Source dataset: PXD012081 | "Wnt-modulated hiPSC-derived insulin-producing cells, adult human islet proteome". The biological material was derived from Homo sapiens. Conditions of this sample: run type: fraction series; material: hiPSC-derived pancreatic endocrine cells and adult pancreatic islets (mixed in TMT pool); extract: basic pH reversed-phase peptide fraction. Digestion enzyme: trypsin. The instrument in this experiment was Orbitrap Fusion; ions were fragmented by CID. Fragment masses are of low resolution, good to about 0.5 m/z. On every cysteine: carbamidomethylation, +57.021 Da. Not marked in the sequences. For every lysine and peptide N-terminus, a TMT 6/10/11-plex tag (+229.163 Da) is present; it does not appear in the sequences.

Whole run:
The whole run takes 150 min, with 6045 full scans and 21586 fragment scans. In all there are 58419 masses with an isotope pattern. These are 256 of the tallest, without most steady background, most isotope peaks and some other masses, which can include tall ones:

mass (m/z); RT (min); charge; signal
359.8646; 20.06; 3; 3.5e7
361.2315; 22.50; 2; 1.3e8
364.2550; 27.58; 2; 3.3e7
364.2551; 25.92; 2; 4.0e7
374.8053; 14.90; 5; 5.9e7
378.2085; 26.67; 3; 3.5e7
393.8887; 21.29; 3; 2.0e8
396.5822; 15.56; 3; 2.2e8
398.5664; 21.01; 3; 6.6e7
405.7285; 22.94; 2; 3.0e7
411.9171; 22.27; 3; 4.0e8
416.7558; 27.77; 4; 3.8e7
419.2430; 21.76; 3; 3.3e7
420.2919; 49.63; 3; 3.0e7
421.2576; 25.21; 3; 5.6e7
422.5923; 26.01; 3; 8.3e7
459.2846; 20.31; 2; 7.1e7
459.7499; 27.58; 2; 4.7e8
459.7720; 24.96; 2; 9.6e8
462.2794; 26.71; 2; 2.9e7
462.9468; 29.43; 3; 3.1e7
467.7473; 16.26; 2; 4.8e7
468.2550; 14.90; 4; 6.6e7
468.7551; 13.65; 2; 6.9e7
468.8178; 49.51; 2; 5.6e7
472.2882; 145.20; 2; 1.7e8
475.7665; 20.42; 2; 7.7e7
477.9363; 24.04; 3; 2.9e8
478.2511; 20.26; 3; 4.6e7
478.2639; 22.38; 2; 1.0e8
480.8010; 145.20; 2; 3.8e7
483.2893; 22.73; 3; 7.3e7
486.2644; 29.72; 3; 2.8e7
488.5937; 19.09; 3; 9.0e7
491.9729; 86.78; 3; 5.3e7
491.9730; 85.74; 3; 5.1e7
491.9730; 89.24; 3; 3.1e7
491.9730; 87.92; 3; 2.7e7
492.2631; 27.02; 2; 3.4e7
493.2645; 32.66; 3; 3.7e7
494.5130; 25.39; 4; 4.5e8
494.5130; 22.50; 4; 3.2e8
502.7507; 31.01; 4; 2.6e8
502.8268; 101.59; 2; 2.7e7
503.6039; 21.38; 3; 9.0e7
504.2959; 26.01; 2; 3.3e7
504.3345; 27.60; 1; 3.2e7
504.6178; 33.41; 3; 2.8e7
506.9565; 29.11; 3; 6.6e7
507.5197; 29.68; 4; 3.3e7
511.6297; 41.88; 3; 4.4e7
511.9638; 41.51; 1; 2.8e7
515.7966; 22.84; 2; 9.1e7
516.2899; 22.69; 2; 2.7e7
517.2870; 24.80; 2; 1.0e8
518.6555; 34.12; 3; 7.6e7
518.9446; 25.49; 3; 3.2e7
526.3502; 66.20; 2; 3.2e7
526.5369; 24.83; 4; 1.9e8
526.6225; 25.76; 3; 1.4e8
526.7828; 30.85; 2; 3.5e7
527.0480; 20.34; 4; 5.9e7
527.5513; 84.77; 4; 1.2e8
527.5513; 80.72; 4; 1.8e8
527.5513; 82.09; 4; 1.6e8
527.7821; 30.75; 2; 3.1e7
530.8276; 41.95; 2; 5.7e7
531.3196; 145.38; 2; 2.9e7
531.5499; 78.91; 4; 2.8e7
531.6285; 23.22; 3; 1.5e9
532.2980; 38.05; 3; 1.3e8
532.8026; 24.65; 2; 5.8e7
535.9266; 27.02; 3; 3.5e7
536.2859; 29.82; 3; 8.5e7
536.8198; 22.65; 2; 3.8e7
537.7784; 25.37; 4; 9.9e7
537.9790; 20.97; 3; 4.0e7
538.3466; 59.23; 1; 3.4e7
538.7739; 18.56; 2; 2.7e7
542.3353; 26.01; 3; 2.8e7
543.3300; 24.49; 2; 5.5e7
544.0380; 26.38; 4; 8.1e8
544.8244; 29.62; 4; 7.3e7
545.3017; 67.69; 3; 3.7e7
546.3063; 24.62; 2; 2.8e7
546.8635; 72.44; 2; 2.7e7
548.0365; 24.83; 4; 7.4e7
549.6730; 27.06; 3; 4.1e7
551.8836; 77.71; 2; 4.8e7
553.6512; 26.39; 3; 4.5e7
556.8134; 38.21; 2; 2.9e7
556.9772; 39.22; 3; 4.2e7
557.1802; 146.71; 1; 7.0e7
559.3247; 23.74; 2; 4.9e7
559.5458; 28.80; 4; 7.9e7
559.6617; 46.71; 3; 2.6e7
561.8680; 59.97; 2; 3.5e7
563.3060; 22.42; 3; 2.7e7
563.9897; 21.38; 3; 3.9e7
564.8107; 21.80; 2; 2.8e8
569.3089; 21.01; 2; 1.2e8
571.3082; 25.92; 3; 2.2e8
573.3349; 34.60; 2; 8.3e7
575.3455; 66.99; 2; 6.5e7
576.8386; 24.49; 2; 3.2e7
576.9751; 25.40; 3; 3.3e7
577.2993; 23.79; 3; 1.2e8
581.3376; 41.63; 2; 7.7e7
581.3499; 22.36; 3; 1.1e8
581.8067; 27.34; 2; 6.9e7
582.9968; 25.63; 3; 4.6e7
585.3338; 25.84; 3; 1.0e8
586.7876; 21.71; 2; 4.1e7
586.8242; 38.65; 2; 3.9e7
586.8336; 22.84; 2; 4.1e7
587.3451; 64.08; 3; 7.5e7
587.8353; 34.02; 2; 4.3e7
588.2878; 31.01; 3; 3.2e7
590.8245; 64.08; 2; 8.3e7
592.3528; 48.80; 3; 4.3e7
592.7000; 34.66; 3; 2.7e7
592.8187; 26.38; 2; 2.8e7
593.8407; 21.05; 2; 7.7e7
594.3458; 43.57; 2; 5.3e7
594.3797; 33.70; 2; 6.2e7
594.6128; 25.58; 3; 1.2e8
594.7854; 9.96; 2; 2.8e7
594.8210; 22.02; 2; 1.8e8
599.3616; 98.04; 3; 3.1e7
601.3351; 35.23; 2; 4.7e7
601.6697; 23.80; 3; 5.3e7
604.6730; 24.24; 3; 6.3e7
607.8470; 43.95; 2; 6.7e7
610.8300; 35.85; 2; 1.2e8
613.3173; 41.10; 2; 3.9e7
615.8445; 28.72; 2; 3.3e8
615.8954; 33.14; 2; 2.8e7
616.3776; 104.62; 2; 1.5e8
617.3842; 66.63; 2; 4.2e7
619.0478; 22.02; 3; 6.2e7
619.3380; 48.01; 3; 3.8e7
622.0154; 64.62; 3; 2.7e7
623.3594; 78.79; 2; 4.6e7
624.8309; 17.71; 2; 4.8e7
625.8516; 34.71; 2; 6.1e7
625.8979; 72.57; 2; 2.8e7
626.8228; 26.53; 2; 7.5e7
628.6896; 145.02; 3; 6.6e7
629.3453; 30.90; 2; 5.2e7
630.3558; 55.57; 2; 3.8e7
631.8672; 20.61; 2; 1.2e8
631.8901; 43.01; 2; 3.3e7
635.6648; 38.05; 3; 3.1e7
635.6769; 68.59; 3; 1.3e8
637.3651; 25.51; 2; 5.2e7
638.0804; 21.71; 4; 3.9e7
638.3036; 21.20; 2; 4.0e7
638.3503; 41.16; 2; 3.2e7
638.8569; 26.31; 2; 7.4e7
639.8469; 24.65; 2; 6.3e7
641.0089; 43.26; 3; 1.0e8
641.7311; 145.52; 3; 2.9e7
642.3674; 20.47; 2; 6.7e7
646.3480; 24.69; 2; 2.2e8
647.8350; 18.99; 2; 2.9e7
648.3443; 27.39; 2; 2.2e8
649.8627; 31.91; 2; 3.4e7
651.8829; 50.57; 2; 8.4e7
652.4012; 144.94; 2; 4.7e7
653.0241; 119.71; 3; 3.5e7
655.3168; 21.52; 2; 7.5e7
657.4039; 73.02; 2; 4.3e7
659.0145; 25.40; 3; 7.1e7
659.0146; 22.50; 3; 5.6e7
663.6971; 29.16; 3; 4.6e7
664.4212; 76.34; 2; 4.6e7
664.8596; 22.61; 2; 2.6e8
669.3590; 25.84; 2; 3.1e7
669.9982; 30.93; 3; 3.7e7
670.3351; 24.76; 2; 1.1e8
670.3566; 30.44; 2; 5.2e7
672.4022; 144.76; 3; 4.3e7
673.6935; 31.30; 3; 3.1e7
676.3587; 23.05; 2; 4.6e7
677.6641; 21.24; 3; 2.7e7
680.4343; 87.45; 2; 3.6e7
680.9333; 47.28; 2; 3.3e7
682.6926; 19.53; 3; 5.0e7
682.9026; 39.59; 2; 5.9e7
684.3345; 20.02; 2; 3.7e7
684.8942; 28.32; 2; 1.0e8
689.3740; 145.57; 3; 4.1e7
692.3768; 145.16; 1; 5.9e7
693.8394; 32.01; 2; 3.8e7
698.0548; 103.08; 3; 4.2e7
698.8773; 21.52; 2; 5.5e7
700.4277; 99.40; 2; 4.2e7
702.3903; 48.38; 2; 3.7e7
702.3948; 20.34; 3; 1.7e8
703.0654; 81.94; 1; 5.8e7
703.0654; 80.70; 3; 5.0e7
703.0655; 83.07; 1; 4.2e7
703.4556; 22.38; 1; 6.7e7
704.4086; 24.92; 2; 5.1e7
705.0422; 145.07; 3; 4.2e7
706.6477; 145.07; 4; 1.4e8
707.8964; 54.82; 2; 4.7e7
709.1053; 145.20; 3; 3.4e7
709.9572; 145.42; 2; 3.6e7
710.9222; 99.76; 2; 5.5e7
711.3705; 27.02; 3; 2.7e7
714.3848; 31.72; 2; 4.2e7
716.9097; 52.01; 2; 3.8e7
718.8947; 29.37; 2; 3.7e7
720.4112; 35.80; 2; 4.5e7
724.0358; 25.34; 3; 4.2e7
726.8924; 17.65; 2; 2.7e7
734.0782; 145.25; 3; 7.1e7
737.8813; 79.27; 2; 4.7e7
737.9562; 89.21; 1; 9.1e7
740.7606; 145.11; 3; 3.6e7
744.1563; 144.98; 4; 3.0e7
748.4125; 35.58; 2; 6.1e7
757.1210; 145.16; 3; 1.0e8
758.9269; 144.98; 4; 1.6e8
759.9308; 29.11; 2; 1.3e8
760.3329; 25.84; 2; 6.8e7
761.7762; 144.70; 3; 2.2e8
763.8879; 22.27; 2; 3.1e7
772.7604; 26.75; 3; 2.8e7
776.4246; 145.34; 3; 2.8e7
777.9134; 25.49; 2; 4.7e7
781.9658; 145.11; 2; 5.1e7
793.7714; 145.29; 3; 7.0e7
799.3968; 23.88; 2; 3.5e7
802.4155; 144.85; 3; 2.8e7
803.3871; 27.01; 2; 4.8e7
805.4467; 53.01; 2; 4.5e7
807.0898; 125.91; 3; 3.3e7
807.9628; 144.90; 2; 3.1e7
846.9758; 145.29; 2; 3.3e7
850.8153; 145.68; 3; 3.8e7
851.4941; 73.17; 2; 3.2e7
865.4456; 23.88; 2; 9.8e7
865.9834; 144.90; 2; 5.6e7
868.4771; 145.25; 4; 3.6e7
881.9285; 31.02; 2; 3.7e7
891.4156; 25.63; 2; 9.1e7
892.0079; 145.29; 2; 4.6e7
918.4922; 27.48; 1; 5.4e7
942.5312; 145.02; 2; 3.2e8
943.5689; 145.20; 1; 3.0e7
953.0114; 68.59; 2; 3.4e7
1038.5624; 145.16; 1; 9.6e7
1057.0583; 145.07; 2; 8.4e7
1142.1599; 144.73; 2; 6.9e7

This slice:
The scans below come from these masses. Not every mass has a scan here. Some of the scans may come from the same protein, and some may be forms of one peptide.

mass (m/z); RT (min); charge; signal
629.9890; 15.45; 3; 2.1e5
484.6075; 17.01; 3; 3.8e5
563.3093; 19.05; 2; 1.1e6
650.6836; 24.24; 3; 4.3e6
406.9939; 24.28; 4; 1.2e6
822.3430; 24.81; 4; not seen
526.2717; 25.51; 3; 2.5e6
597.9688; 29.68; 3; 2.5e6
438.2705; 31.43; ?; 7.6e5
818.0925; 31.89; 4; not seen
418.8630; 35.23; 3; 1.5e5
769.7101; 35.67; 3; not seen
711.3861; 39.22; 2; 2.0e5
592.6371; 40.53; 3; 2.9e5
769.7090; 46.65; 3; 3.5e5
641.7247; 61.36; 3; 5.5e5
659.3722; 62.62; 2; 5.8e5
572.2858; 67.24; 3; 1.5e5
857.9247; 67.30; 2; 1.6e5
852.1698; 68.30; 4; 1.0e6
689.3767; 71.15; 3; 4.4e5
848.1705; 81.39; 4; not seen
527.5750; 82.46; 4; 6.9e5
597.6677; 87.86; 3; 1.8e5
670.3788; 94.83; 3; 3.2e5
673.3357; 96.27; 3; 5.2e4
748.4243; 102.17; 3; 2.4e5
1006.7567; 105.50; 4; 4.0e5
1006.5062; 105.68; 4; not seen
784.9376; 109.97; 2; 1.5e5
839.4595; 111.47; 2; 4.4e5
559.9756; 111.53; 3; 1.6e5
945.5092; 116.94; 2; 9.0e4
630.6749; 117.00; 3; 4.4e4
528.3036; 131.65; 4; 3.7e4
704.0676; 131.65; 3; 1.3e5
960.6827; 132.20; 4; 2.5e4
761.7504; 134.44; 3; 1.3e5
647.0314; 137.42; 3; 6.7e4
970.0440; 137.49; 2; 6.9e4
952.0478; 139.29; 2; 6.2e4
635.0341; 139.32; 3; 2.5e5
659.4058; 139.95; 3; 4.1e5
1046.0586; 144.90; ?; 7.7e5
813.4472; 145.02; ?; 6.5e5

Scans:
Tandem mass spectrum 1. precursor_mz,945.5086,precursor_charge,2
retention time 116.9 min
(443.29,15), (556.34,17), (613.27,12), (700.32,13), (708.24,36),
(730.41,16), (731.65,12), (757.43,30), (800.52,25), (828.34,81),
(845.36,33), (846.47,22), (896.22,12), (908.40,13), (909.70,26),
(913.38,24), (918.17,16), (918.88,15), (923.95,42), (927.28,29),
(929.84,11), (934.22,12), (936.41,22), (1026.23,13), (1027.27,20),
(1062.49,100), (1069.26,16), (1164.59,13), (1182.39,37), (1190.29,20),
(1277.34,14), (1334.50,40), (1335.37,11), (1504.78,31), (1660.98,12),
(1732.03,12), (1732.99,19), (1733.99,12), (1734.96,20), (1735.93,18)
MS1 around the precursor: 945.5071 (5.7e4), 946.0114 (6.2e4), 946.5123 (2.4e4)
Top candidate: GVGLGSGAPGSLPCYLR
Posterior probability: 99%
Not ruled out: none found
Source protein: Progestin and adipoQ receptor family member 4 (PAQR4, Q8N4S7)
Peak identities: 443.29 [b3] | 556.34 [b4] | 613.27 [b5] | 700.32 [b6] | 708.24 [y5] | 757.43 [b7] | 828.34 [b8] | 908.40 [y7] | 936.41 [precursor-H2O++] | 1062.49 [y9] | 1069.26 [b11] | 1164.59 [b12-H2O] | 1182.39 [b12] | 1190.29 [y11] | 1277.34 [y12] | 1334.50 [y13] | 1335.37 [y13 13C] | 1504.78 [y15]

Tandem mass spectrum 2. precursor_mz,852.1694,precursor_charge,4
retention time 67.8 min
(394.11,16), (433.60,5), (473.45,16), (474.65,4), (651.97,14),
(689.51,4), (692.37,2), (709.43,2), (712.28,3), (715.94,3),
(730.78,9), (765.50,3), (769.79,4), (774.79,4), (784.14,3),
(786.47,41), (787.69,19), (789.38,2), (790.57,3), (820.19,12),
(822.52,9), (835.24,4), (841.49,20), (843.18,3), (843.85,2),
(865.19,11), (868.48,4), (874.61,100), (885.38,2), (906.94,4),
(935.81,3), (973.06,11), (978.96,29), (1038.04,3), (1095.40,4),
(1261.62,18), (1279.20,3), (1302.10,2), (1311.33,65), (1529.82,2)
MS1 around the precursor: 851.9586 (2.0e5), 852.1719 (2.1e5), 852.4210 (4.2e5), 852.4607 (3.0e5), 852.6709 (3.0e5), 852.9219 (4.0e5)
Top candidate: YKDSAQRDDM[+15.9949]IFEDCGDVPSEPK
Posterior probability: 99%
Not ruled out: none found
Source protein: Sodium/potassium-transporting ATPase subunit beta-1 (ATP1B1, P05026)
Peak identities: 394.11 [y5++] | 433.60 [b3++] | 473.45 [y2] | 689.51 [y4] | 712.28 [b8++] | 730.78 [b14+++] | 786.47 [y5] | 841.49 [b17+++] | 843.18 [b10++] | 885.38 [y6] | 973.06 [b12++] | 1095.40 [b14++]

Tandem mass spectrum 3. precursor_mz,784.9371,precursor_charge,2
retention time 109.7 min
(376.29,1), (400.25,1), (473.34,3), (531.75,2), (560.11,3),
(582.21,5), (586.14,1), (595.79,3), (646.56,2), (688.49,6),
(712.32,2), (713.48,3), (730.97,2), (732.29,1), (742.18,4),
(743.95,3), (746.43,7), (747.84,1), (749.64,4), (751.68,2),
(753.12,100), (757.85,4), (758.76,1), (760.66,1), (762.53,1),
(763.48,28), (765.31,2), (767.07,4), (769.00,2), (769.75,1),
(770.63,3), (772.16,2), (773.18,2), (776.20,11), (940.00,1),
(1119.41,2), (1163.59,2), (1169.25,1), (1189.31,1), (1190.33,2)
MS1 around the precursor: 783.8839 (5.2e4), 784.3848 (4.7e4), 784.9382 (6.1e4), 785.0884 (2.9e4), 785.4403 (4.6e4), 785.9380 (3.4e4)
Top candidate: AVTQLGSM[+15.9949]LFTR
Posterior probability: 90%
Not ruled out: none found
Source protein: O-phosphoseryl-tRNA(Sec) selenium transferase (SEPSECS, Q9HD40)
Peak identities: 473.34 [a3] | 776.20 [precursor-H2O++]

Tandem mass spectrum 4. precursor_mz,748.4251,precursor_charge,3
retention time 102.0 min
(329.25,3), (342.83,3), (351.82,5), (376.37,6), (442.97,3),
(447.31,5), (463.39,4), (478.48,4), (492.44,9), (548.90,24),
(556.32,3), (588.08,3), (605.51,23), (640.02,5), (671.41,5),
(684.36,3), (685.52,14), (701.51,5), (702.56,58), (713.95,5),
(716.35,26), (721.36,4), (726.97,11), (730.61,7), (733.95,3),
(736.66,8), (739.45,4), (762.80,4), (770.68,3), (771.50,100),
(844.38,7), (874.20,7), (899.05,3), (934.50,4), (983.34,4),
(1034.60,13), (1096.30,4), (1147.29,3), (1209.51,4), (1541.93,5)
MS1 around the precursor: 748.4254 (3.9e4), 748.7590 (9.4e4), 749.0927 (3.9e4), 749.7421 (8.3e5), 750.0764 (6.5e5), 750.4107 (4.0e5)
Top candidate: VRGDINVLLCGDPGTAK
Posterior probability: 99%
Not ruled out: none found
Source protein: DNA replication licensing factor MCM2 (MCM2, P49736)
Peak identities: 351.82 [y5++] | 376.37 [y1] | 442.97 [b6++] | 447.31 [y2] | 492.44 [b7++] | 548.90 [b8++] | 605.51 [y4 or b9++] | 671.41 [y11-H2O++] | 684.36 [y5-H2O] | 685.52 [b10++ or y5-NH3] | 702.56 [y5] | 713.95 [b11++] | 770.68 [b5] | 771.50 [b12++] | 899.05 [b15++] | 934.50 [b16++] | 1034.60 [y8] | 1541.93 [b12]

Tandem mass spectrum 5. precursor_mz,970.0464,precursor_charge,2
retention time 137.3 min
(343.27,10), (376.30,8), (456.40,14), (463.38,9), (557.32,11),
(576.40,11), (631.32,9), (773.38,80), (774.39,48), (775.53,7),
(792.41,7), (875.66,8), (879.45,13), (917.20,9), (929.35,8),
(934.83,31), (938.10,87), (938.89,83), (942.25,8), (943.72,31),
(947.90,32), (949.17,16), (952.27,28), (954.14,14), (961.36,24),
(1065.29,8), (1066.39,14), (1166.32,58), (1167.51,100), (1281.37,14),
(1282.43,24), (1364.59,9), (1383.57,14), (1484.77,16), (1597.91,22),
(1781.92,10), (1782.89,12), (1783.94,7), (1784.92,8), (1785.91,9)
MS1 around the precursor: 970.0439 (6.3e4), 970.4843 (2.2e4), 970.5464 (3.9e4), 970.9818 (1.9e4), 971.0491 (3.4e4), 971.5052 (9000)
Top candidate: ILTTN[+0.9840]TWSSELSK
Posterior probability: 98%
Not ruled out: none found
Source protein: UDP-glucose 6-dehydrogenase (UGDH, O60701)
Peak identities: 343.27 [b1] | 376.30 [y1] | 456.40 [b2] | 463.38 [y2] | 557.32 [b3] | 576.40 [y3] | 773.38 [b5] | 774.39 [b5 13C] | 792.41 [y5] | 879.45 [y6] | 1065.29 [y7] | 1166.32 [y8] | 1281.37 [y9] | 1364.59 [y10-H2O]

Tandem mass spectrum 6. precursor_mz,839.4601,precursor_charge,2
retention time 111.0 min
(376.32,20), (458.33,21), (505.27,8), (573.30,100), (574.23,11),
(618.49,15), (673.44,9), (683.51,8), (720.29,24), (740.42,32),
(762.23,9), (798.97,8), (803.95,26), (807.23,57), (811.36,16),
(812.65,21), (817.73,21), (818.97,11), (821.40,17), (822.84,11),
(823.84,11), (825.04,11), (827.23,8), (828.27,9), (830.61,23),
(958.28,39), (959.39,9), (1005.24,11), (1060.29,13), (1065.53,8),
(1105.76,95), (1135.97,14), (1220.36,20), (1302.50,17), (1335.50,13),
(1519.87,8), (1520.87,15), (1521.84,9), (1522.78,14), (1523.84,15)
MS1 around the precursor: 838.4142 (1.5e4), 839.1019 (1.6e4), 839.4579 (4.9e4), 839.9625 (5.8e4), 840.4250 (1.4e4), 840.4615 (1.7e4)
Top candidate: IDDFPNELEK
Posterior probability: 99%
Not ruled out: none found
Source protein: Lymphoid-specific helicase (HELLS, Q9NRZ9)
Peak identities: 376.32 [y1] | 458.33 [b2] | 505.27 [y2] | 573.30 [b3] | 574.23 [b3 13C] | 618.49 [y3] | 720.29 [b4] | 830.61 [precursor-H2O++] | 958.28 [y6] | 959.39 [y6 13C] | 1060.29 [b7] | 1105.76 [y7] | 1220.36 [y8] | 1302.50 [b9] | 1335.50 [y9]

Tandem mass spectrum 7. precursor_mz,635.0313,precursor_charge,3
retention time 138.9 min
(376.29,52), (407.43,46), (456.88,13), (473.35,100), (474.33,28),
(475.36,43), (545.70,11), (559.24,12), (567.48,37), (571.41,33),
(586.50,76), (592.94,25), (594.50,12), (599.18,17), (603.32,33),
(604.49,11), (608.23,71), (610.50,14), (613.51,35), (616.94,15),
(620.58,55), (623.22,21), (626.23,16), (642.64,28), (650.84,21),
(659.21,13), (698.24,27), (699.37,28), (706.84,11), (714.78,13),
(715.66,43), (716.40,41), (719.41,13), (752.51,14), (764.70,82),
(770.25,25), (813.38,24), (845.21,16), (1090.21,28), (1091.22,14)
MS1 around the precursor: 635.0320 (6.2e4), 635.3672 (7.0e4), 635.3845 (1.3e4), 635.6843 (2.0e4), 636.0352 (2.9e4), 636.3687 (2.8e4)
Top candidate: AWLVSSGCPLQVK
Posterior probability: 99%
Not ruled out: none found
Source protein: SURP and G-patch domain-containing protein 2 (SUGP2, Q8IX01)
Peak identities: 376.29 [y1] | 407.43 [y5++] | 456.88 [b7-H2O++] | 475.36 [y2] | 545.70 [b8++] | 559.24 [y8++] | 594.50 [b9++ or y9-NH3++] | 603.32 [y3] | 604.49 [y3 13C] | 650.84 [b10++] | 699.37 [b4] | 714.78 [b11++] | 716.40 [y4] | 764.70 [b12++] | 813.38 [y5]

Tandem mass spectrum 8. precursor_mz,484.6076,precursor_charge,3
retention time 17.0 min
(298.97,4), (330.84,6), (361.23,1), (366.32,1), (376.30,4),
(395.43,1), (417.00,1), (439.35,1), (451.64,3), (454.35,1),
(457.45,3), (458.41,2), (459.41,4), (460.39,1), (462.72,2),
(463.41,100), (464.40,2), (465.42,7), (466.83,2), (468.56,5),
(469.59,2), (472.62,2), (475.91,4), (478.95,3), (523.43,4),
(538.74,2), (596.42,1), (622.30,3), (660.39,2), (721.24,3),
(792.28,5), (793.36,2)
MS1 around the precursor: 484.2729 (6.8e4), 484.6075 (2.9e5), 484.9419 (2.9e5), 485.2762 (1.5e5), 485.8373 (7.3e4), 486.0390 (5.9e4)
Top candidate: TYQVAHM[+15.9949]K
Posterior probability: 99%
Not ruled out: none found
Source protein: Multidrug resistance-associated protein 1 (ABCC1, P33527)
Peak identities: 330.84 [y3++] | 376.30 [y1] | 465.42 [b6++] | 523.43 [y2] | 622.30 [b3] | 660.39 [y3] | 721.24 [b4] | 792.28 [b5] | 793.36 [b5 13C]

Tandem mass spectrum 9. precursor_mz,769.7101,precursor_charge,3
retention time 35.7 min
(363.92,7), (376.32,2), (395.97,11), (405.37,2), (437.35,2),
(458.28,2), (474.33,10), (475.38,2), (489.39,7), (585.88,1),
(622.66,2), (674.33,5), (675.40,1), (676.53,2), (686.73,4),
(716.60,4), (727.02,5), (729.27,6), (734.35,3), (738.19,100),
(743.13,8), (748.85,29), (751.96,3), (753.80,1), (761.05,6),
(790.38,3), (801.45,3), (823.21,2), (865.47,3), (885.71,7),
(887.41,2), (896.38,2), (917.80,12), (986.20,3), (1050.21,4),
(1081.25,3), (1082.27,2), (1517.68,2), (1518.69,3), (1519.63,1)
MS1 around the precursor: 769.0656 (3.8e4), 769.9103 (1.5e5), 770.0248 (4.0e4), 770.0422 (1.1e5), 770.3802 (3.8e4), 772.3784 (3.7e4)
Top candidate: RAM[+15.9949]ADPEVQQIM[+15.9949]SDPAMR
Posterior probability: 90%
Not ruled out: none found
Source protein: Stress-induced-phosphoprotein 1 (STIP1, P31948)
Peak identities: 395.97 [b5++] | 474.33 [y4] | 475.38 [y4 13C] | 686.73 [b10++] | 743.13 [b11++] | 790.38 [b5] | 887.41 [b6] | 917.80 [b14++] | 1517.68 [y13]

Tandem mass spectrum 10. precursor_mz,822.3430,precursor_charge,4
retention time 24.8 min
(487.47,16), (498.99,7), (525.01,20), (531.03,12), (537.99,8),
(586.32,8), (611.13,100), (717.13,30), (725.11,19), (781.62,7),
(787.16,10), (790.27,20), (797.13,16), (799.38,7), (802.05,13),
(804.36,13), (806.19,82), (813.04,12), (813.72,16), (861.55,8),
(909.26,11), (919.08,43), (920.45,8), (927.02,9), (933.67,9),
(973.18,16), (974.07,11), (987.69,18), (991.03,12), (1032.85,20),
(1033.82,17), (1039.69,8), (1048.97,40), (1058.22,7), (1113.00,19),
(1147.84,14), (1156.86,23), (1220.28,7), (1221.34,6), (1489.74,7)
Top candidate: WKCDGDPDCEDGSDESPEQCHM[+15.9949]R selected as M+2
Posterior probability: 65%
Not ruled out: WKCDGDPDCEDGSDESP[+15.9949]EQCHMR selected as M+2 (confidence 20%)
Localization is not certain.
Source protein: Very low-density lipoprotein receptor (VLDLR, P98155)
Peak identities, assuming the first: 487.47 [y7++] | 525.01 [b4++] | 531.03 [y8++] | 611.13 [b6++] | 717.13 [b8++] | 725.11 [y12++] | 797.13 [b9++] | 861.55 [b10++] | 919.08 [b11++] | 927.02 [y15++] | 933.67 [b3] | 973.18 [y7] | 974.07 [y7 13C] | 991.03 [b13++] | 1032.85 [y17++] | 1039.69 [b14-H2O++] | 1113.00 [b15++] | 1156.86 [b16++]

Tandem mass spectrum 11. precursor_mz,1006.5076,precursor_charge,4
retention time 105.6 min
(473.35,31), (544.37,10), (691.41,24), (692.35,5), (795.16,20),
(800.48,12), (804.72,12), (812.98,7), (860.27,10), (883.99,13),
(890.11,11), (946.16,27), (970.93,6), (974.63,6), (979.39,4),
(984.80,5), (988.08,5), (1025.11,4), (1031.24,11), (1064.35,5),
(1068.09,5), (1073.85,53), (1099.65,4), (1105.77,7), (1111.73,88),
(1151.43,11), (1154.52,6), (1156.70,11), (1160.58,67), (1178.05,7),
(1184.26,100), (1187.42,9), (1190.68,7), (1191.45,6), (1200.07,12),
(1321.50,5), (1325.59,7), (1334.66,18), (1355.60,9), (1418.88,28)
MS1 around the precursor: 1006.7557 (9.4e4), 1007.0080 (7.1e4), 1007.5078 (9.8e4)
Top candidate: VEDATEREEEGDEGGQTHLSPTAPAPSAQLFAPK
Posterior probability: 90%
Not ruled out: none found
Source protein: Myotubularin-related protein 5 (SBF1, O95248)
Peak identities: 473.35 [y2] | 544.37 [y3] | 691.41 [y4] | 692.35 [y4 13C] | 800.48 [b20+++] | 804.72 [y5] | 812.98 [y14++] | 860.27 [b13++] | 890.11 [b23+++] | 946.16 [b25+++] | 1031.24 [b28+++ or b17++] | 1073.85 [b29+++] | 1111.73 [b30+++] | 1156.70 [b19++] | 1160.58 [b31+++] | 1184.26 [b32+++] | 1187.42 [y9] | 1200.07 [b20++] | 1325.59 [b23-H2O++] | 1334.66 [b23++] | 1355.60 [y11] | 1418.88 [b25++]

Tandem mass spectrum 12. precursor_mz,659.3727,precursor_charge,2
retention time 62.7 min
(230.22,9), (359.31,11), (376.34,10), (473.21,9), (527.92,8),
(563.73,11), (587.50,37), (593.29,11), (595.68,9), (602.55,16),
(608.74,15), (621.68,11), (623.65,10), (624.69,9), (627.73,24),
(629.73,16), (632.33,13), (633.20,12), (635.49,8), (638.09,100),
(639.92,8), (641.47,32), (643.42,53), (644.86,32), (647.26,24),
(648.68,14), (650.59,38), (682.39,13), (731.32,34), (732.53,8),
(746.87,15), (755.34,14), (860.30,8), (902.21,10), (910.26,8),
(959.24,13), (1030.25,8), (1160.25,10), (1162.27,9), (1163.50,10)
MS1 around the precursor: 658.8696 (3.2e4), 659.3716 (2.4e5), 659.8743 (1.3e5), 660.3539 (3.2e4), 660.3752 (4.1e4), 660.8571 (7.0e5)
Top candidate: EVEPAFQLR
Posterior probability: 99%
Not ruled out: none found
Source protein: Protocadherin-16 (DCHS1, Q96JQ0)
Peak identities: 359.31 [b1] | 587.50 [b3] | 650.59 [precursor-H2O++] | 731.32 [y6] | 755.34 [b5] | 860.30 [y7]

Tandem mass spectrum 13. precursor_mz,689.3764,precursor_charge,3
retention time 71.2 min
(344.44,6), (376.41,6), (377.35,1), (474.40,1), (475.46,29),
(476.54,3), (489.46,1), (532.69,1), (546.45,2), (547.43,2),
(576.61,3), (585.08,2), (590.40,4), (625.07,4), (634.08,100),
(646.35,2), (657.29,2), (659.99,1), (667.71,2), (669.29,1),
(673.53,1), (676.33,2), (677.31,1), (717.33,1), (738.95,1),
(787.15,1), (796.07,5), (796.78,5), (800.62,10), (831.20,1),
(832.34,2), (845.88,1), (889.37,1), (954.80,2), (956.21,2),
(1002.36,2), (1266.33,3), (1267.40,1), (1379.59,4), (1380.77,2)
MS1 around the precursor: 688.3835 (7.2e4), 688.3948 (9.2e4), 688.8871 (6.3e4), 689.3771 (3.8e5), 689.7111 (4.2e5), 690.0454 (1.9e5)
Top candidate: VREESSFSDIPDVK
Posterior probability: 99%
Not ruled out: none found
Source protein: Volume-regulated anion channel subunit LRRC8D (LRRC8D, Q7L1W4)
Peak identities: 344.44 [y4++] | 376.41 [y1] | 377.35 [y1 13C] | 475.46 [y2] | 476.54 [y2 13C] | 576.61 [b8++] | 590.40 [y3] | 625.07 [b9-H2O++] | 634.08 [b9++] | 796.78 [b12++] | 800.62 [y5] | 1379.59 [b10] | 1380.77 [b10 13C]

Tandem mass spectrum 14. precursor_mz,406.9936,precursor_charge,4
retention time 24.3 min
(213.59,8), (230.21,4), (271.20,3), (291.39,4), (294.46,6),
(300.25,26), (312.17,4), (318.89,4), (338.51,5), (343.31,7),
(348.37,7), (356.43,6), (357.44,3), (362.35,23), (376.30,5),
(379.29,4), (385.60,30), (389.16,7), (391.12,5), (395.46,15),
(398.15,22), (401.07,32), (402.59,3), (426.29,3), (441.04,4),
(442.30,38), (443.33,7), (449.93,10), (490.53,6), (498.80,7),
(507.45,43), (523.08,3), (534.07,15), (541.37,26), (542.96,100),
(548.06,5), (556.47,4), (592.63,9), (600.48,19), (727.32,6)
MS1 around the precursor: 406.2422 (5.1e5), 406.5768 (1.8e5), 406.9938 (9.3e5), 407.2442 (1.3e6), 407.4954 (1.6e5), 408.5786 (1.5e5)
Top candidate: IVVADKDNHR
Posterior probability: 99%
Not ruled out: none found
Source protein: E3 ubiquitin-protein ligase TRIM71 (TRIM71, Q2Q1W2)
Peak identities: 300.25 [y5+++] | 312.17 [y2] | 343.31 [b1] | 362.35 [y7+++] | 395.46 [y8+++] | 426.29 [y3] | 442.30 [b2] | 443.33 [b2 13C] | 449.93 [y5++] | 507.45 [y6++] | 534.07 [b6-H2O++ or y7-H2O++] | 541.37 [b3 or y4] | 542.96 [y7++ or b6++] | 592.63 [y8++] | 600.48 [b7++] | 727.32 [b5]

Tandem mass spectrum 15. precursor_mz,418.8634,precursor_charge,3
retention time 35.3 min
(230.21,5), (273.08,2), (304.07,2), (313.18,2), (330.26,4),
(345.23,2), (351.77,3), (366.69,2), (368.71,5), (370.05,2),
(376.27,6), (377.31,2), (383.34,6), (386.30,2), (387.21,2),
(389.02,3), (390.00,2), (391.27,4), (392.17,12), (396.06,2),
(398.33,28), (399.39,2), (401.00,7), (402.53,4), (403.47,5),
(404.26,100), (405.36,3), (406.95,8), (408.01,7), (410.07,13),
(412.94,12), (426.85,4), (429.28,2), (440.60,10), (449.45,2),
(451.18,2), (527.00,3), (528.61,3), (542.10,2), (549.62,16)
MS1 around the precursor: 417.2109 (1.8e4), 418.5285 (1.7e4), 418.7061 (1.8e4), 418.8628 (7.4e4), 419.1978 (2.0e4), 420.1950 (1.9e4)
Top candidate: no peptide assigned

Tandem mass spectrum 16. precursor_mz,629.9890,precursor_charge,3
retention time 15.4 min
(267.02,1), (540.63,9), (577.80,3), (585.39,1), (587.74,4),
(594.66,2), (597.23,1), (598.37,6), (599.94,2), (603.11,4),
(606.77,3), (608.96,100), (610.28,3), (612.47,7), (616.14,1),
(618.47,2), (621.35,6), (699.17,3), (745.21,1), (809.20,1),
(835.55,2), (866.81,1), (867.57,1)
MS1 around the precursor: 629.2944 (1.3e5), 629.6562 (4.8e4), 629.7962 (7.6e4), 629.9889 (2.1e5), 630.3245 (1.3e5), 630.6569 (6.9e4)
Top candidate: M[+15.9949]DSTEPAYSEKR
Posterior probability: 90%
Not ruled out: none found
Source protein: Elongation factor 1-alpha 2 (EEF1A2, Q05639)
Peak identities: 540.63 [y7++] | 699.17 [y10++]

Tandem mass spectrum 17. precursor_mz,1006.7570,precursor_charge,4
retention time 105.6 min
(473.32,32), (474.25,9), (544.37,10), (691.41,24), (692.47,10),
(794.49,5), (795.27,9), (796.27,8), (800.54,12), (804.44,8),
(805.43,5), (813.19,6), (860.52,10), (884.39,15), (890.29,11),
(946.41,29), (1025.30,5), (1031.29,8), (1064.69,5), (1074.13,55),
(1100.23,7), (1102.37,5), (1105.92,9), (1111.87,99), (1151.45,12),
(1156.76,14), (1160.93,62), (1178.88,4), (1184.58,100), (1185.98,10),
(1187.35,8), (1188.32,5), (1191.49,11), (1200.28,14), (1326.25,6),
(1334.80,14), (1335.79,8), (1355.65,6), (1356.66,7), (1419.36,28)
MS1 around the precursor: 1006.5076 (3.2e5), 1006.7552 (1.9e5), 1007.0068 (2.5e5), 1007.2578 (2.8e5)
Top candidate: VEDATEREEEGDEGGQTHLSPTAPAPSAQLFAPK selected as M+1
Posterior probability: 40%
Not ruled out: none found
Source protein: Myotubularin-related protein 5 (SBF1, O95248), if the peptide is right
Peak identities: 473.32 [y2] | 474.25 [y2 13C] | 544.37 [y3] | 691.41 [y4] | 692.47 [y4 13C] | 795.27 [b12++] | 800.54 [b20+++] | 804.44 [y5] | 805.43 [y5 13C] | 813.19 [y14++] | 890.29 [b23+++] | 946.41 [b25+++] | 1074.13 [b29+++] | 1100.23 [b18++] | 1111.87 [b30+++] | 1156.76 [b19++] | 1160.93 [b31+++] | 1184.58 [b32+++] | 1191.49 [b20-NH3++ or b20-H2O++] | 1200.28 [b20++] | 1334.80 [b23++] | 1355.65 [y11]

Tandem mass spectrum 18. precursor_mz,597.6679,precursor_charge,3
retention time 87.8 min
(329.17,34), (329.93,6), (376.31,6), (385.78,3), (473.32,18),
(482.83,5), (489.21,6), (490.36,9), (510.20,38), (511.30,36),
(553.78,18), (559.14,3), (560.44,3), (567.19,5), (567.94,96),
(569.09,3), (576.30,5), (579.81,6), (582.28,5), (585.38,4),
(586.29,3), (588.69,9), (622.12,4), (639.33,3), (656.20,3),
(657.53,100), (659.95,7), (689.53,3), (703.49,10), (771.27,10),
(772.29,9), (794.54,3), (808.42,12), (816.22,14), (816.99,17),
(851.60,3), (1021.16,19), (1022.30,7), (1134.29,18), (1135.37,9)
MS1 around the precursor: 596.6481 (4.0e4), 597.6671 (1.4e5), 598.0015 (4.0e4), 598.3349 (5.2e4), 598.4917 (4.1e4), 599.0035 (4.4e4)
Top candidate: FVCQAEGIPSPK
Posterior probability: 90%
Not ruled out: none found
Source protein: Protogenin (PRTG, Q2VWP7)
Peak identities: 329.17 [y4++] | 376.31 [y1] | 385.78 [y5++] | 473.32 [y2] | 482.83 [b6++] | 560.44 [y3] | 567.94 [b8++] | 639.33 [y4-H2O] | 657.53 [y4] | 659.95 [b10++]

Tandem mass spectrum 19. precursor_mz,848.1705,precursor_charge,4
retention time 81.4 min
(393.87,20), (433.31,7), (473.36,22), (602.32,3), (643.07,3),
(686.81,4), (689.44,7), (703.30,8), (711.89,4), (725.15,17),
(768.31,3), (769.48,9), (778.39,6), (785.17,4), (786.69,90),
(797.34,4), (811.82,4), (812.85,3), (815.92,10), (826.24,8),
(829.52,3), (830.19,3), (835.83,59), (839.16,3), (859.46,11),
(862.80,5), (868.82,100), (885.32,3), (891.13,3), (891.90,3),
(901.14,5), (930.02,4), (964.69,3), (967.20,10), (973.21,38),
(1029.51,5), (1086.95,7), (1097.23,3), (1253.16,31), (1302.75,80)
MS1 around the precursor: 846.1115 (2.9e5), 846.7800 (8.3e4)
Relative to scan 2, this peptide measures about 16.00 Da lighter. The peaks in common include scan 2's b3++, b8++, y2, y4, y5 and y5++. Shifted by that mass, divided by the ion's charge: that scan's b14+++ to 725.15, b17+++ to 835.83.
Top candidate: YKDSAQRDDMIFEDCGDVPSEPK
Posterior probability: 99%
Not ruled out: none found
Source protein: Sodium/potassium-transporting ATPase subunit beta-1 (ATP1B1, P05026)
Peak identities: 393.87 [y5++] | 433.31 [b3++] | 473.36 [y2] | 602.32 [y3] | 689.44 [y4] | 711.89 [b8++] | 725.15 [b14+++] | 769.48 [b9++ or y5-NH3] | 786.69 [y5] | 835.83 [b17+++] | 868.82 [b18+++] | 967.20 [b21-H2O+++] | 973.21 [b21+++] | 1029.51 [b13++] | 1253.16 [b17++] | 1302.75 [b18++]

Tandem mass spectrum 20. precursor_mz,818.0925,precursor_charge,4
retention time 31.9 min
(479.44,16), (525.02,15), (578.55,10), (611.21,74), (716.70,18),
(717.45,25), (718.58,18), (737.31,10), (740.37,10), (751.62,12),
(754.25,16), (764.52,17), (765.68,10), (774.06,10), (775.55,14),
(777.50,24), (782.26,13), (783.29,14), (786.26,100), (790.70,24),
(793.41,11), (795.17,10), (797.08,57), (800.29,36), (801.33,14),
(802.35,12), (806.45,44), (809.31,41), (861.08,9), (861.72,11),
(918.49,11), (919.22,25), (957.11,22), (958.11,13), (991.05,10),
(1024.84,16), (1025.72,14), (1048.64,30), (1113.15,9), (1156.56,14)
Top candidate: WKCDGDPDCEDGSDESPEQCHMR selected as M+1
Posterior probability: 90%
Not ruled out: none found
Source protein: Very low-density lipoprotein receptor (VLDLR, P98155)
Peak identities: 479.44 [y7++] | 525.02 [b4++] | 611.21 [b6++] | 716.70 [y12++ or b8++] | 797.08 [b9++] | 861.72 [b10++] | 919.22 [b11++ or y15++] | 991.05 [b13++] | 1024.84 [y17++] | 1048.64 [b4 or b14++] | 1113.15 [b15++]

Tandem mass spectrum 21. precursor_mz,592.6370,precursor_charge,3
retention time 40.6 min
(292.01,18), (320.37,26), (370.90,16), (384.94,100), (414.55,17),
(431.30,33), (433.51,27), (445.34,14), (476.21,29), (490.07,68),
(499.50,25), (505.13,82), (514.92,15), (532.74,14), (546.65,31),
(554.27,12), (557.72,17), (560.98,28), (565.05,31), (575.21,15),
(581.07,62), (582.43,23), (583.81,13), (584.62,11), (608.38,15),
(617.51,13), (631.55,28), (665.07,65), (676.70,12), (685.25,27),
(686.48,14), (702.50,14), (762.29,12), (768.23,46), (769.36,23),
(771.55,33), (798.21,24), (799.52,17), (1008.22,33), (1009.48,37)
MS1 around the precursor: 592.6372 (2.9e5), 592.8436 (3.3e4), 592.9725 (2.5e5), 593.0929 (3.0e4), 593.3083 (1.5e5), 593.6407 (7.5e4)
Top candidate: SQHGEPLLMEYSR
Posterior probability: 99%
Not ruled out: none found
Source protein: Galactose-1-phosphate uridylyltransferase (GALT, P07902)
Peak identities: 320.37 [b4++] | 384.94 [b5++] | 433.51 [b6++] | 490.07 [b7++] | 505.13 [y8++] | 546.65 [b8++] | 554.27 [y4 or a3] | 676.70 [b10++] | 685.25 [y5] | 768.23 [b5] | 769.36 [b5 13C] | 798.21 [y6] | 1008.22 [y8]

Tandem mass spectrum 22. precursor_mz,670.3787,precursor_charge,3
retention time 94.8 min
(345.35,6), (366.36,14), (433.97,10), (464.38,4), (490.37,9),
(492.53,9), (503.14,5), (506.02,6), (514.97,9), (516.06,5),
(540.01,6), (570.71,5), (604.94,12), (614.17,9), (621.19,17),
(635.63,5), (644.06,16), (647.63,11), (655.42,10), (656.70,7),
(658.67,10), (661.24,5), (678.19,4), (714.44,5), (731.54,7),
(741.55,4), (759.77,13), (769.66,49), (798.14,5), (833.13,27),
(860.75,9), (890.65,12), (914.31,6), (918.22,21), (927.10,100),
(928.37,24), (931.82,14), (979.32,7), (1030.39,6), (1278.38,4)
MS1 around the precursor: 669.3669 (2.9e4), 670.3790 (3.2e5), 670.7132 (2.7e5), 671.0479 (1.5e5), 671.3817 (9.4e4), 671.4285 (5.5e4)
Top candidate: DFYNPLVAEAQKR
Posterior probability: 99%
Not ruled out: none found
Source protein: Claudin-6 (CLDN6, P56747)
Peak identities: 345.35 [b1] | 366.36 [y4++] | 433.97 [b5++] | 464.38 [a2] | 490.37 [b6++] | 492.53 [b2] | 540.01 [b7++] | 621.19 [y9++] | 655.42 [b3] | 678.19 [y10++] | 731.54 [y4] | 741.55 [a4] | 759.77 [y11++] | 769.66 [b4] | 833.13 [y12++] | 860.75 [y5] | 918.22 [b12++] | 931.82 [y6]

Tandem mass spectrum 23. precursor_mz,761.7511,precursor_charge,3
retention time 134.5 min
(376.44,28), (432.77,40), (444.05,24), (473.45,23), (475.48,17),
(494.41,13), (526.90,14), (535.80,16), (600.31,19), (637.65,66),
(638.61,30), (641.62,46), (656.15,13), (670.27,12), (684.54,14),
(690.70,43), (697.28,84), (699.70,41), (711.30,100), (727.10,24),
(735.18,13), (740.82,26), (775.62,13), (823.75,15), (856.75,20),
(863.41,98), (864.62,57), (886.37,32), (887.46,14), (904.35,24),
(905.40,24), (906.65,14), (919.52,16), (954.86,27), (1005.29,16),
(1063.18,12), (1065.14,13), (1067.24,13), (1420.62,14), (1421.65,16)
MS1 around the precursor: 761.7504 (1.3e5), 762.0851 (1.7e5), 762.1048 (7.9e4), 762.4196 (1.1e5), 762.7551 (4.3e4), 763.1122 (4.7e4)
Top candidate: QIHLM[+15.9949]NSFGFPQYVK
Posterior probability: 99%
Not ruled out: none found
Source protein: Origin recognition complex subunit 4 (ORC4, O43929)
Peak identities: 376.44 [y1] | 475.48 [y2] | 637.65 [b9++] | 699.70 [y10-H2O++] | 711.30 [b10++] | 823.75 [b12++] | 863.41 [y5] | 954.86 [b14++ or y14-H2O++] | 1420.62 [b10]

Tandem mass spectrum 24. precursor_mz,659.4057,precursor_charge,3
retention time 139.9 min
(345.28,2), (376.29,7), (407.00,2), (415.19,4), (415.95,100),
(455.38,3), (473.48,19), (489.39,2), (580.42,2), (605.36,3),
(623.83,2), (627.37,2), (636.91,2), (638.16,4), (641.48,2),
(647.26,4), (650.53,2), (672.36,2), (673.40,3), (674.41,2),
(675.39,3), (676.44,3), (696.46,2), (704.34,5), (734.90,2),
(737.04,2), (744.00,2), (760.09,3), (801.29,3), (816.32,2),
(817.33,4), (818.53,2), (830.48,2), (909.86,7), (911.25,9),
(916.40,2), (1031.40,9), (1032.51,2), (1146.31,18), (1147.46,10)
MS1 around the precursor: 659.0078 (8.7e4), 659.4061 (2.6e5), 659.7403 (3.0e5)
Top candidate: DLFVIVDDPKK
Posterior probability: 99%
Not ruled out: none found
Source protein: Sorting nexin-30 (SNX30, Q5VWJ9)
Peak identities: 376.29 [y1] | 415.95 [y3++] | 473.48 [y4++] | 605.36 [b3] | 636.91 [y7++] | 704.34 [b4] | 760.09 [y9++] | 817.33 [b5] | 818.53 [b5 13C] | 916.40 [b6] | 1031.40 [b7] | 1032.51 [b7 13C] | 1146.31 [b8] | 1147.46 [b8 13C]

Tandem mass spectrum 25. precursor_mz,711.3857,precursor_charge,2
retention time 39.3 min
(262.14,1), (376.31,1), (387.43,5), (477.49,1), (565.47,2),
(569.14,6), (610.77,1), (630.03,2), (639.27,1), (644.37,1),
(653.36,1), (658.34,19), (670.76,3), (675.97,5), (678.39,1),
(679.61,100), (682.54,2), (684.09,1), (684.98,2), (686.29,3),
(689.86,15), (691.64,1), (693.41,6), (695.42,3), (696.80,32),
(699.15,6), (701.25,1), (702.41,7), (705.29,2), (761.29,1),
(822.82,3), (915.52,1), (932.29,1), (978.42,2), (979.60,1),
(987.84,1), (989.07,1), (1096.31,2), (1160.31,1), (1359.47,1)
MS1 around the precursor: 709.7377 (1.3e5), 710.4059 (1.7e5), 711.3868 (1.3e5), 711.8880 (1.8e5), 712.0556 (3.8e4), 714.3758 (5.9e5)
Top candidate: M[+15.9949]LSQLAAAESR
Posterior probability: 90%
Not ruled out: none found
Source protein: CTTNBP2 N-terminal-like protein (CTTNBP2NL, Q9P2B4)
Peak identities: 699.15 [y7-H2O] | 702.41 [precursor-H2O++]

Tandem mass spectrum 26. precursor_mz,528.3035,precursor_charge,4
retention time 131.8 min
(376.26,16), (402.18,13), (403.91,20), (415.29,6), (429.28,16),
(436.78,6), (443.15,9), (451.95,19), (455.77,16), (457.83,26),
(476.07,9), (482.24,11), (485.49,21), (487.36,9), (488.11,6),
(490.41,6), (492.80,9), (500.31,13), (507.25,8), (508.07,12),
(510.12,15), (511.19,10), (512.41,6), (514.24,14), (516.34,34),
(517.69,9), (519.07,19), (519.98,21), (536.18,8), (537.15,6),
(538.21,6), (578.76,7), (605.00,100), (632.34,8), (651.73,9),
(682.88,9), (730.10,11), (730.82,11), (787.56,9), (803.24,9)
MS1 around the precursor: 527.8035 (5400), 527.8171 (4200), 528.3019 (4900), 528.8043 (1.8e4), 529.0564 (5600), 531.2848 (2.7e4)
Top candidate: ALAFNGVM[+15.9949]FGDRPLK
Posterior probability: 99%
Not ruled out: none found
Source protein: Splicing regulatory glutamine/lysine-rich protein 1 (SREK1, Q8WXA9)
Peak identities: 376.26 [y1] | 436.78 [y9+++] | 451.95 [b7++] | 485.49 [b3] | 516.34 [b8-H2O++] | 605.00 [y8++] | 632.34 [b4] | 682.88 [y10++]

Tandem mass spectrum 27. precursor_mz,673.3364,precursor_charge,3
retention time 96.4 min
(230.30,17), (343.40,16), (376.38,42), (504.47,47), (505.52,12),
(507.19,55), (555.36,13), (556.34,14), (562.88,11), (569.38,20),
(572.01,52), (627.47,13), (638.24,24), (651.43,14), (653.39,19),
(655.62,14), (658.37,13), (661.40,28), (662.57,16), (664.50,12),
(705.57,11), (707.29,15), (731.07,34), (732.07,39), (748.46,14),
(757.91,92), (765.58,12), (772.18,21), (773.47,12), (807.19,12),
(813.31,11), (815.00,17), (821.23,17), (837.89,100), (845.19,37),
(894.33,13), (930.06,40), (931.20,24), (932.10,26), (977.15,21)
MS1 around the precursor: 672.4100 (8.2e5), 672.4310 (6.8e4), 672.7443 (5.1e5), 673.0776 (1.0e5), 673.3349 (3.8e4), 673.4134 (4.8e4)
Top candidate: LCEDTEFENFQK
Posterior probability: 99%
Not ruled out: none found
Source protein: NEDD4-binding protein 2 (N4BP2, Q86UW6)
Peak identities: 343.40 [b1] | 376.38 [y1] | 504.47 [y2] | 505.52 [y2 13C] | 562.88 [b7++] | 627.47 [b8++ or y8-H2O++] | 651.43 [y3] | 748.46 [y4-NH3] | 757.91 [b10++] | 765.58 [y4]

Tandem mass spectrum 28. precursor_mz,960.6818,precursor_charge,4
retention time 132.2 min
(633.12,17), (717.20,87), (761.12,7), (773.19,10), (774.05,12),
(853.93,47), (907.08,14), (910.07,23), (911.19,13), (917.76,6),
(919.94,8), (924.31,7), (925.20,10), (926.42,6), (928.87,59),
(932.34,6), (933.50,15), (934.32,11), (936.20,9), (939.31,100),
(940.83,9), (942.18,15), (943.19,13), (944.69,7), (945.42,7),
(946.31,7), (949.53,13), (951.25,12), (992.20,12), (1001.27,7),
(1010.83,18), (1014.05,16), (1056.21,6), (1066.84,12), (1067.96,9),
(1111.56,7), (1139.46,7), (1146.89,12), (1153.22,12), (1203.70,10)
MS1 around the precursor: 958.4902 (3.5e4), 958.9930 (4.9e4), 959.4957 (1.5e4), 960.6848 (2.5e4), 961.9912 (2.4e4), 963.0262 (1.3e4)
Top candidate: NWCEEDM[+15.9949]ENGGCEYLCLPAPQINDHSPK selected as M+2
Posterior probability: 65%
Not ruled out: NWCEEDM[+15.9949]ENGGCEYLCLPAPQIN[+0.9840]DHSPK selected as M+1 (confidence 15%); NWCEEDM[+15.9949]ENGGCEYLCLPAPQ[+0.9840]INDHSPK selected as M+1 (confidence 10%)
Deamidation and a 13C precursor both add about 1 Da.
Source protein: Very low-density lipoprotein receptor (VLDLR, P98155)
Peak identities, assuming the first: 633.12 [y9++] | 717.20 [y11++] | 853.93 [y13++] | 910.07 [y14++] | 928.87 [b13++] | 1010.83 [b14++] | 1056.21 [y16++] | 1066.84 [b15++] | 1146.89 [b16++] | 1203.70 [b17++]

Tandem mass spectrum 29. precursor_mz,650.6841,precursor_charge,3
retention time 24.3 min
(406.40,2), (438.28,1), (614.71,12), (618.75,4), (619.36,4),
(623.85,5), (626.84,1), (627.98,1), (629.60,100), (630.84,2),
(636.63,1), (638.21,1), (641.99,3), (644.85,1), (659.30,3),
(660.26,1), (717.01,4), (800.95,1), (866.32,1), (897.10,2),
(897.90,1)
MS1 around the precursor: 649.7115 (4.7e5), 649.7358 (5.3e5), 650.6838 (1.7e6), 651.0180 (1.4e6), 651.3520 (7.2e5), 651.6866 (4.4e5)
Top candidate: NSIDASEEKPVM[+15.9949]R
Posterior probability: 90%
Not ruled out: none found
Source protein: Lymphoid-specific helicase (HELLS, Q9NRZ9)
Peak identities: 659.30 [b4] | 660.26 [b4 13C] | 717.01 [b9++]

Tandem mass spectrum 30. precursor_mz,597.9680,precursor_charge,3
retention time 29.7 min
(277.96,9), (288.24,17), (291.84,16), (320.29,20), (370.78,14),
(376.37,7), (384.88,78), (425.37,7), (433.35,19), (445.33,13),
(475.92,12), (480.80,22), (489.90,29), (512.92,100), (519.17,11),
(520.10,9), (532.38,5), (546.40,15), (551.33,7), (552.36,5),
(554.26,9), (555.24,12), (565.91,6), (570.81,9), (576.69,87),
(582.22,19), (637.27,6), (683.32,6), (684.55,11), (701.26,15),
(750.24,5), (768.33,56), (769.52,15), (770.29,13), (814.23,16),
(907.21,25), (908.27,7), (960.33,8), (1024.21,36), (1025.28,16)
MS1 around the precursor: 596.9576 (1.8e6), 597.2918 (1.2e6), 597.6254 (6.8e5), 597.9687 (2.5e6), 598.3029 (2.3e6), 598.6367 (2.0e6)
Against scan 21, this peptide measures about 15.99 Da heavier. The peaks in common include that scan's b4++, b5, b5++, b6++, b7++ and b8++. Shifted by that mass, divided by the ion's charge: that scan's b10++ to 684.55, y5 to 701.26, y6 to 814.23, y8 to 1024.21, y8++ to 512.92.
Top candidate: SQHGEPLLM[+15.9949]EYSR
Posterior probability: 99%
Not ruled out: none found
Source protein: Galactose-1-phosphate uridylyltransferase (GALT, P07902)
Peak identities: 291.84 [b3++] | 320.29 [b4++] | 384.88 [b5++] | 433.35 [b6++] | 445.33 [b2] | 480.80 [b7-H2O++] | 489.90 [b7++] | 512.92 [y8++] | 546.40 [b8++] | 554.26 [y4 or a3] | 582.22 [b3] | 683.32 [y5-H2O] | 684.55 [b10++] | 701.26 [y5] | 750.24 [b5-H2O] | 768.33 [b5] | 769.52 [b5 13C] | 814.23 [y6] | 960.33 [b7-H2O] | 1024.21 [y8] | 1025.28 [y8 13C]

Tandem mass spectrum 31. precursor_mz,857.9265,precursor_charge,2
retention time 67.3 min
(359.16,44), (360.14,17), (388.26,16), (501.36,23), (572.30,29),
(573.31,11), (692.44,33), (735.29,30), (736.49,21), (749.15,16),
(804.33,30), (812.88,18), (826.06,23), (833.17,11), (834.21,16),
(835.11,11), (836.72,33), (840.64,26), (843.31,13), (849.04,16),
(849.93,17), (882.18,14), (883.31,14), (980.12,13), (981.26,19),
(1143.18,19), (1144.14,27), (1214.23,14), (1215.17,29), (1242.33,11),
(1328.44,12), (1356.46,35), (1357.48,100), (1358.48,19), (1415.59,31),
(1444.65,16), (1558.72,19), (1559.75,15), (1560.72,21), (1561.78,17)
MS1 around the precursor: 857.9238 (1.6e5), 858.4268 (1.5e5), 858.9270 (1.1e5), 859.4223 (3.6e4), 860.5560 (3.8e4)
Top candidate: ASLAYFCQADSPR
Posterior probability: 99%
Not ruled out: none found
Source protein: Thioredoxin domain-containing protein 16 (TXNDC16, Q9P2K2)
Peak identities: 359.16 [y3] | 388.26 [b2] | 501.36 [b3] | 572.30 [b4] | 573.31 [b4 13C] | 735.29 [b5] | 833.17 [y7] | 849.04 [precursor-H2O++] | 1214.23 [y10] | 1356.46 [b10]

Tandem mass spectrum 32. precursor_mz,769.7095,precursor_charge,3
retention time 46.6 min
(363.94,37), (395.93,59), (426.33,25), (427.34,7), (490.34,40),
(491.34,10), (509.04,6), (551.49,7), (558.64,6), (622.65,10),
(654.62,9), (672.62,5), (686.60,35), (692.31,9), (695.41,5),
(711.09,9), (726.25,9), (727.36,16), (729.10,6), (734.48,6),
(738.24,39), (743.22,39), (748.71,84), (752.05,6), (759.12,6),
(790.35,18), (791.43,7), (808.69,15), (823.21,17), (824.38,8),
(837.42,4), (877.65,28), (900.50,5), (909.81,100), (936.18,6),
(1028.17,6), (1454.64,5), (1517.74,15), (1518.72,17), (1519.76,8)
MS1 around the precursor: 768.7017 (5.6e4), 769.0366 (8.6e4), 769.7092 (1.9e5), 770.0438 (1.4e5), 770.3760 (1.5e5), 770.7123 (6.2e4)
Same precursor as scan 9, but 11 min later. A modification may sit on another residue here, which would move the fragments between the two sites. Recurring here: scan 9's b5, b5++, b10++, b11++ and y13.
Top candidate: RAM[+15.9949]ADPEVQQIMSDPAM[+15.9949]R
Posterior probability: 99%
Not ruled out: none found
Source protein: Stress-induced-phosphoprotein 1 (STIP1, P31948)
Peak identities: 395.93 [b5++] | 490.34 [y4] | 491.34 [y4 13C] | 509.04 [b7++] | 558.64 [b8++] | 622.65 [b9++] | 686.60 [b10++] | 692.31 [y6] | 711.09 [y12++] | 743.22 [b11++] | 790.35 [b5] | 791.43 [b5 13C] | 808.69 [b12++] | 823.21 [y7] | 824.38 [y7 13C] | 900.50 [b14-H2O++] | 909.81 [b14++] | 1517.74 [y13] | 1518.72 [y13 13C]

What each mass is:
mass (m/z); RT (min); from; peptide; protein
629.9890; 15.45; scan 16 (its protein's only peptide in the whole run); M[+15.9949]DSTEPAYSEKR; EEF1A2 (rests on one peptide)
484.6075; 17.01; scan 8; TYQVAHM[+15.9949]K; ABCC1
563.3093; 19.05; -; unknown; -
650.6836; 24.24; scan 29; NSIDASEEKPVM[+15.9949]R; HELLS
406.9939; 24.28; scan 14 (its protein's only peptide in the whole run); IVVADKDNHR; TRIM71 (rests on one peptide)
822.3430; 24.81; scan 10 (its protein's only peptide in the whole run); WKCDGDPDCEDGSDESPEQCHM[+15.9949]R selected as M+2 (site uncertain); VLDLR (rests on one peptide)
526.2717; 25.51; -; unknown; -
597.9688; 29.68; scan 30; SQHGEPLLM[+15.9949]EYSR; GALT
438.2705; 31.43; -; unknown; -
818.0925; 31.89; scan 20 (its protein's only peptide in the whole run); WKCDGDPDCEDGSDESPEQCHMR selected as M+1; VLDLR (rests on one peptide)
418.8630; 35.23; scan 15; unknown; -
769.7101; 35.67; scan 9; RAM[+15.9949]ADPEVQQIM[+15.9949]SDPAMR; STIP1
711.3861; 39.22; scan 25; M[+15.9949]LSQLAAAESR; CTTNBP2NL
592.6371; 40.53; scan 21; SQHGEPLLMEYSR; GALT
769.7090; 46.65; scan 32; RAM[+15.9949]ADPEVQQIMSDPAM[+15.9949]R; STIP1
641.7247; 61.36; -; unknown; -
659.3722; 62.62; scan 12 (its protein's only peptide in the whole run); EVEPAFQLR; DCHS1 (rests on one peptide)
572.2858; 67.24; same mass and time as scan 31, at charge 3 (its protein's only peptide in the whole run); ASLAYFCQADSPR; TXNDC16 (rests on one peptide)
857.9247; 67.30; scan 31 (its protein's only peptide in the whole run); ASLAYFCQADSPR; TXNDC16 (rests on one peptide)
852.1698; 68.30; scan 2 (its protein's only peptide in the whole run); YKDSAQRDDM[+15.9949]IFEDCGDVPSEPK; ATP1B1 (rests on one peptide)
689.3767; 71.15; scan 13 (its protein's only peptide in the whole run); VREESSFSDIPDVK; LRRC8D (rests on one peptide)
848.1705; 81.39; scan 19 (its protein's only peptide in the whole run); YKDSAQRDDMIFEDCGDVPSEPK; ATP1B1 (rests on one peptide)
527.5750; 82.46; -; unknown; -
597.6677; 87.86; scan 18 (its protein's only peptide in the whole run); FVCQAEGIPSPK; PRTG (rests on one peptide)
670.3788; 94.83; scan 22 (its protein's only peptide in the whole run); DFYNPLVAEAQKR; CLDN6 (rests on one peptide)
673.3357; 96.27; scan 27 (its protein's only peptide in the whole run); LCEDTEFENFQK; N4BP2 (rests on one peptide)
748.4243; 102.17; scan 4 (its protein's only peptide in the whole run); VRGDINVLLCGDPGTAK; MCM2 (rests on one peptide)
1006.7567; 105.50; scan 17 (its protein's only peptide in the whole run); VEDATEREEEGDEGGQTHLSPTAPAPSAQLFAPK selected as M+1 (only a guess); SBF1, if the peptide is right (rests on one peptide)
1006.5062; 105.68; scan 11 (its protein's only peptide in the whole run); VEDATEREEEGDEGGQTHLSPTAPAPSAQLFAPK; SBF1 (rests on one peptide)
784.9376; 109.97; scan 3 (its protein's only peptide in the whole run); AVTQLGSM[+15.9949]LFTR; SEPSECS (rests on one peptide)
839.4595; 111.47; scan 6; IDDFPNELEK; HELLS
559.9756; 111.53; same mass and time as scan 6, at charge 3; IDDFPNELEK; HELLS
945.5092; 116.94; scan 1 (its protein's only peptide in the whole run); GVGLGSGAPGSLPCYLR; PAQR4 (rests on one peptide)
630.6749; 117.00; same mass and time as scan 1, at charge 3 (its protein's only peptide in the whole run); GVGLGSGAPGSLPCYLR; PAQR4 (rests on one peptide)
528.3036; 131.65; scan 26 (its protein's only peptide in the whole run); ALAFNGVM[+15.9949]FGDRPLK; SREK1 (rests on one peptide)
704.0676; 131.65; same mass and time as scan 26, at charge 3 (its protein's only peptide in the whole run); ALAFNGVM[+15.9949]FGDRPLK; SREK1 (rests on one peptide)
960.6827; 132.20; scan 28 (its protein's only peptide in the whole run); NWCEEDM[+15.9949]ENGGCEYLCLPAPQINDHSPK selected as M+2 (uncertain); VLDLR (rests on one peptide)
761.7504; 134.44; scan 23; QIHLM[+15.9949]NSFGFPQYVK; ORC4
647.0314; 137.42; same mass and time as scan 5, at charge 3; ILTTN[+0.9840]TWSSELSK; UGDH
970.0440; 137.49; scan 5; ILTTN[+0.9840]TWSSELSK; UGDH
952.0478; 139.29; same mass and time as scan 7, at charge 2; AWLVSSGCPLQVK; SUGP2
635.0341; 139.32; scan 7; AWLVSSGCPLQVK; SUGP2
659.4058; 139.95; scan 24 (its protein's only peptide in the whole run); DLFVIVDDPKK; SNX30 (rests on one peptide)
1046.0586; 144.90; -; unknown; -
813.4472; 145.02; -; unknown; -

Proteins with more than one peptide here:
- Scans 6 and 29: 2 peptides of Lymphoid-specific helicase (HELLS, Q9NRZ9). These scans cover residues 114-126 and 521-530 of its 838 residues.
- Scans 10, 20 and 28: 2 peptides of Very low-density lipoprotein receptor (VLDLR, P98155). These scans cover residues 89-111 and 704-731 of its 873 residues.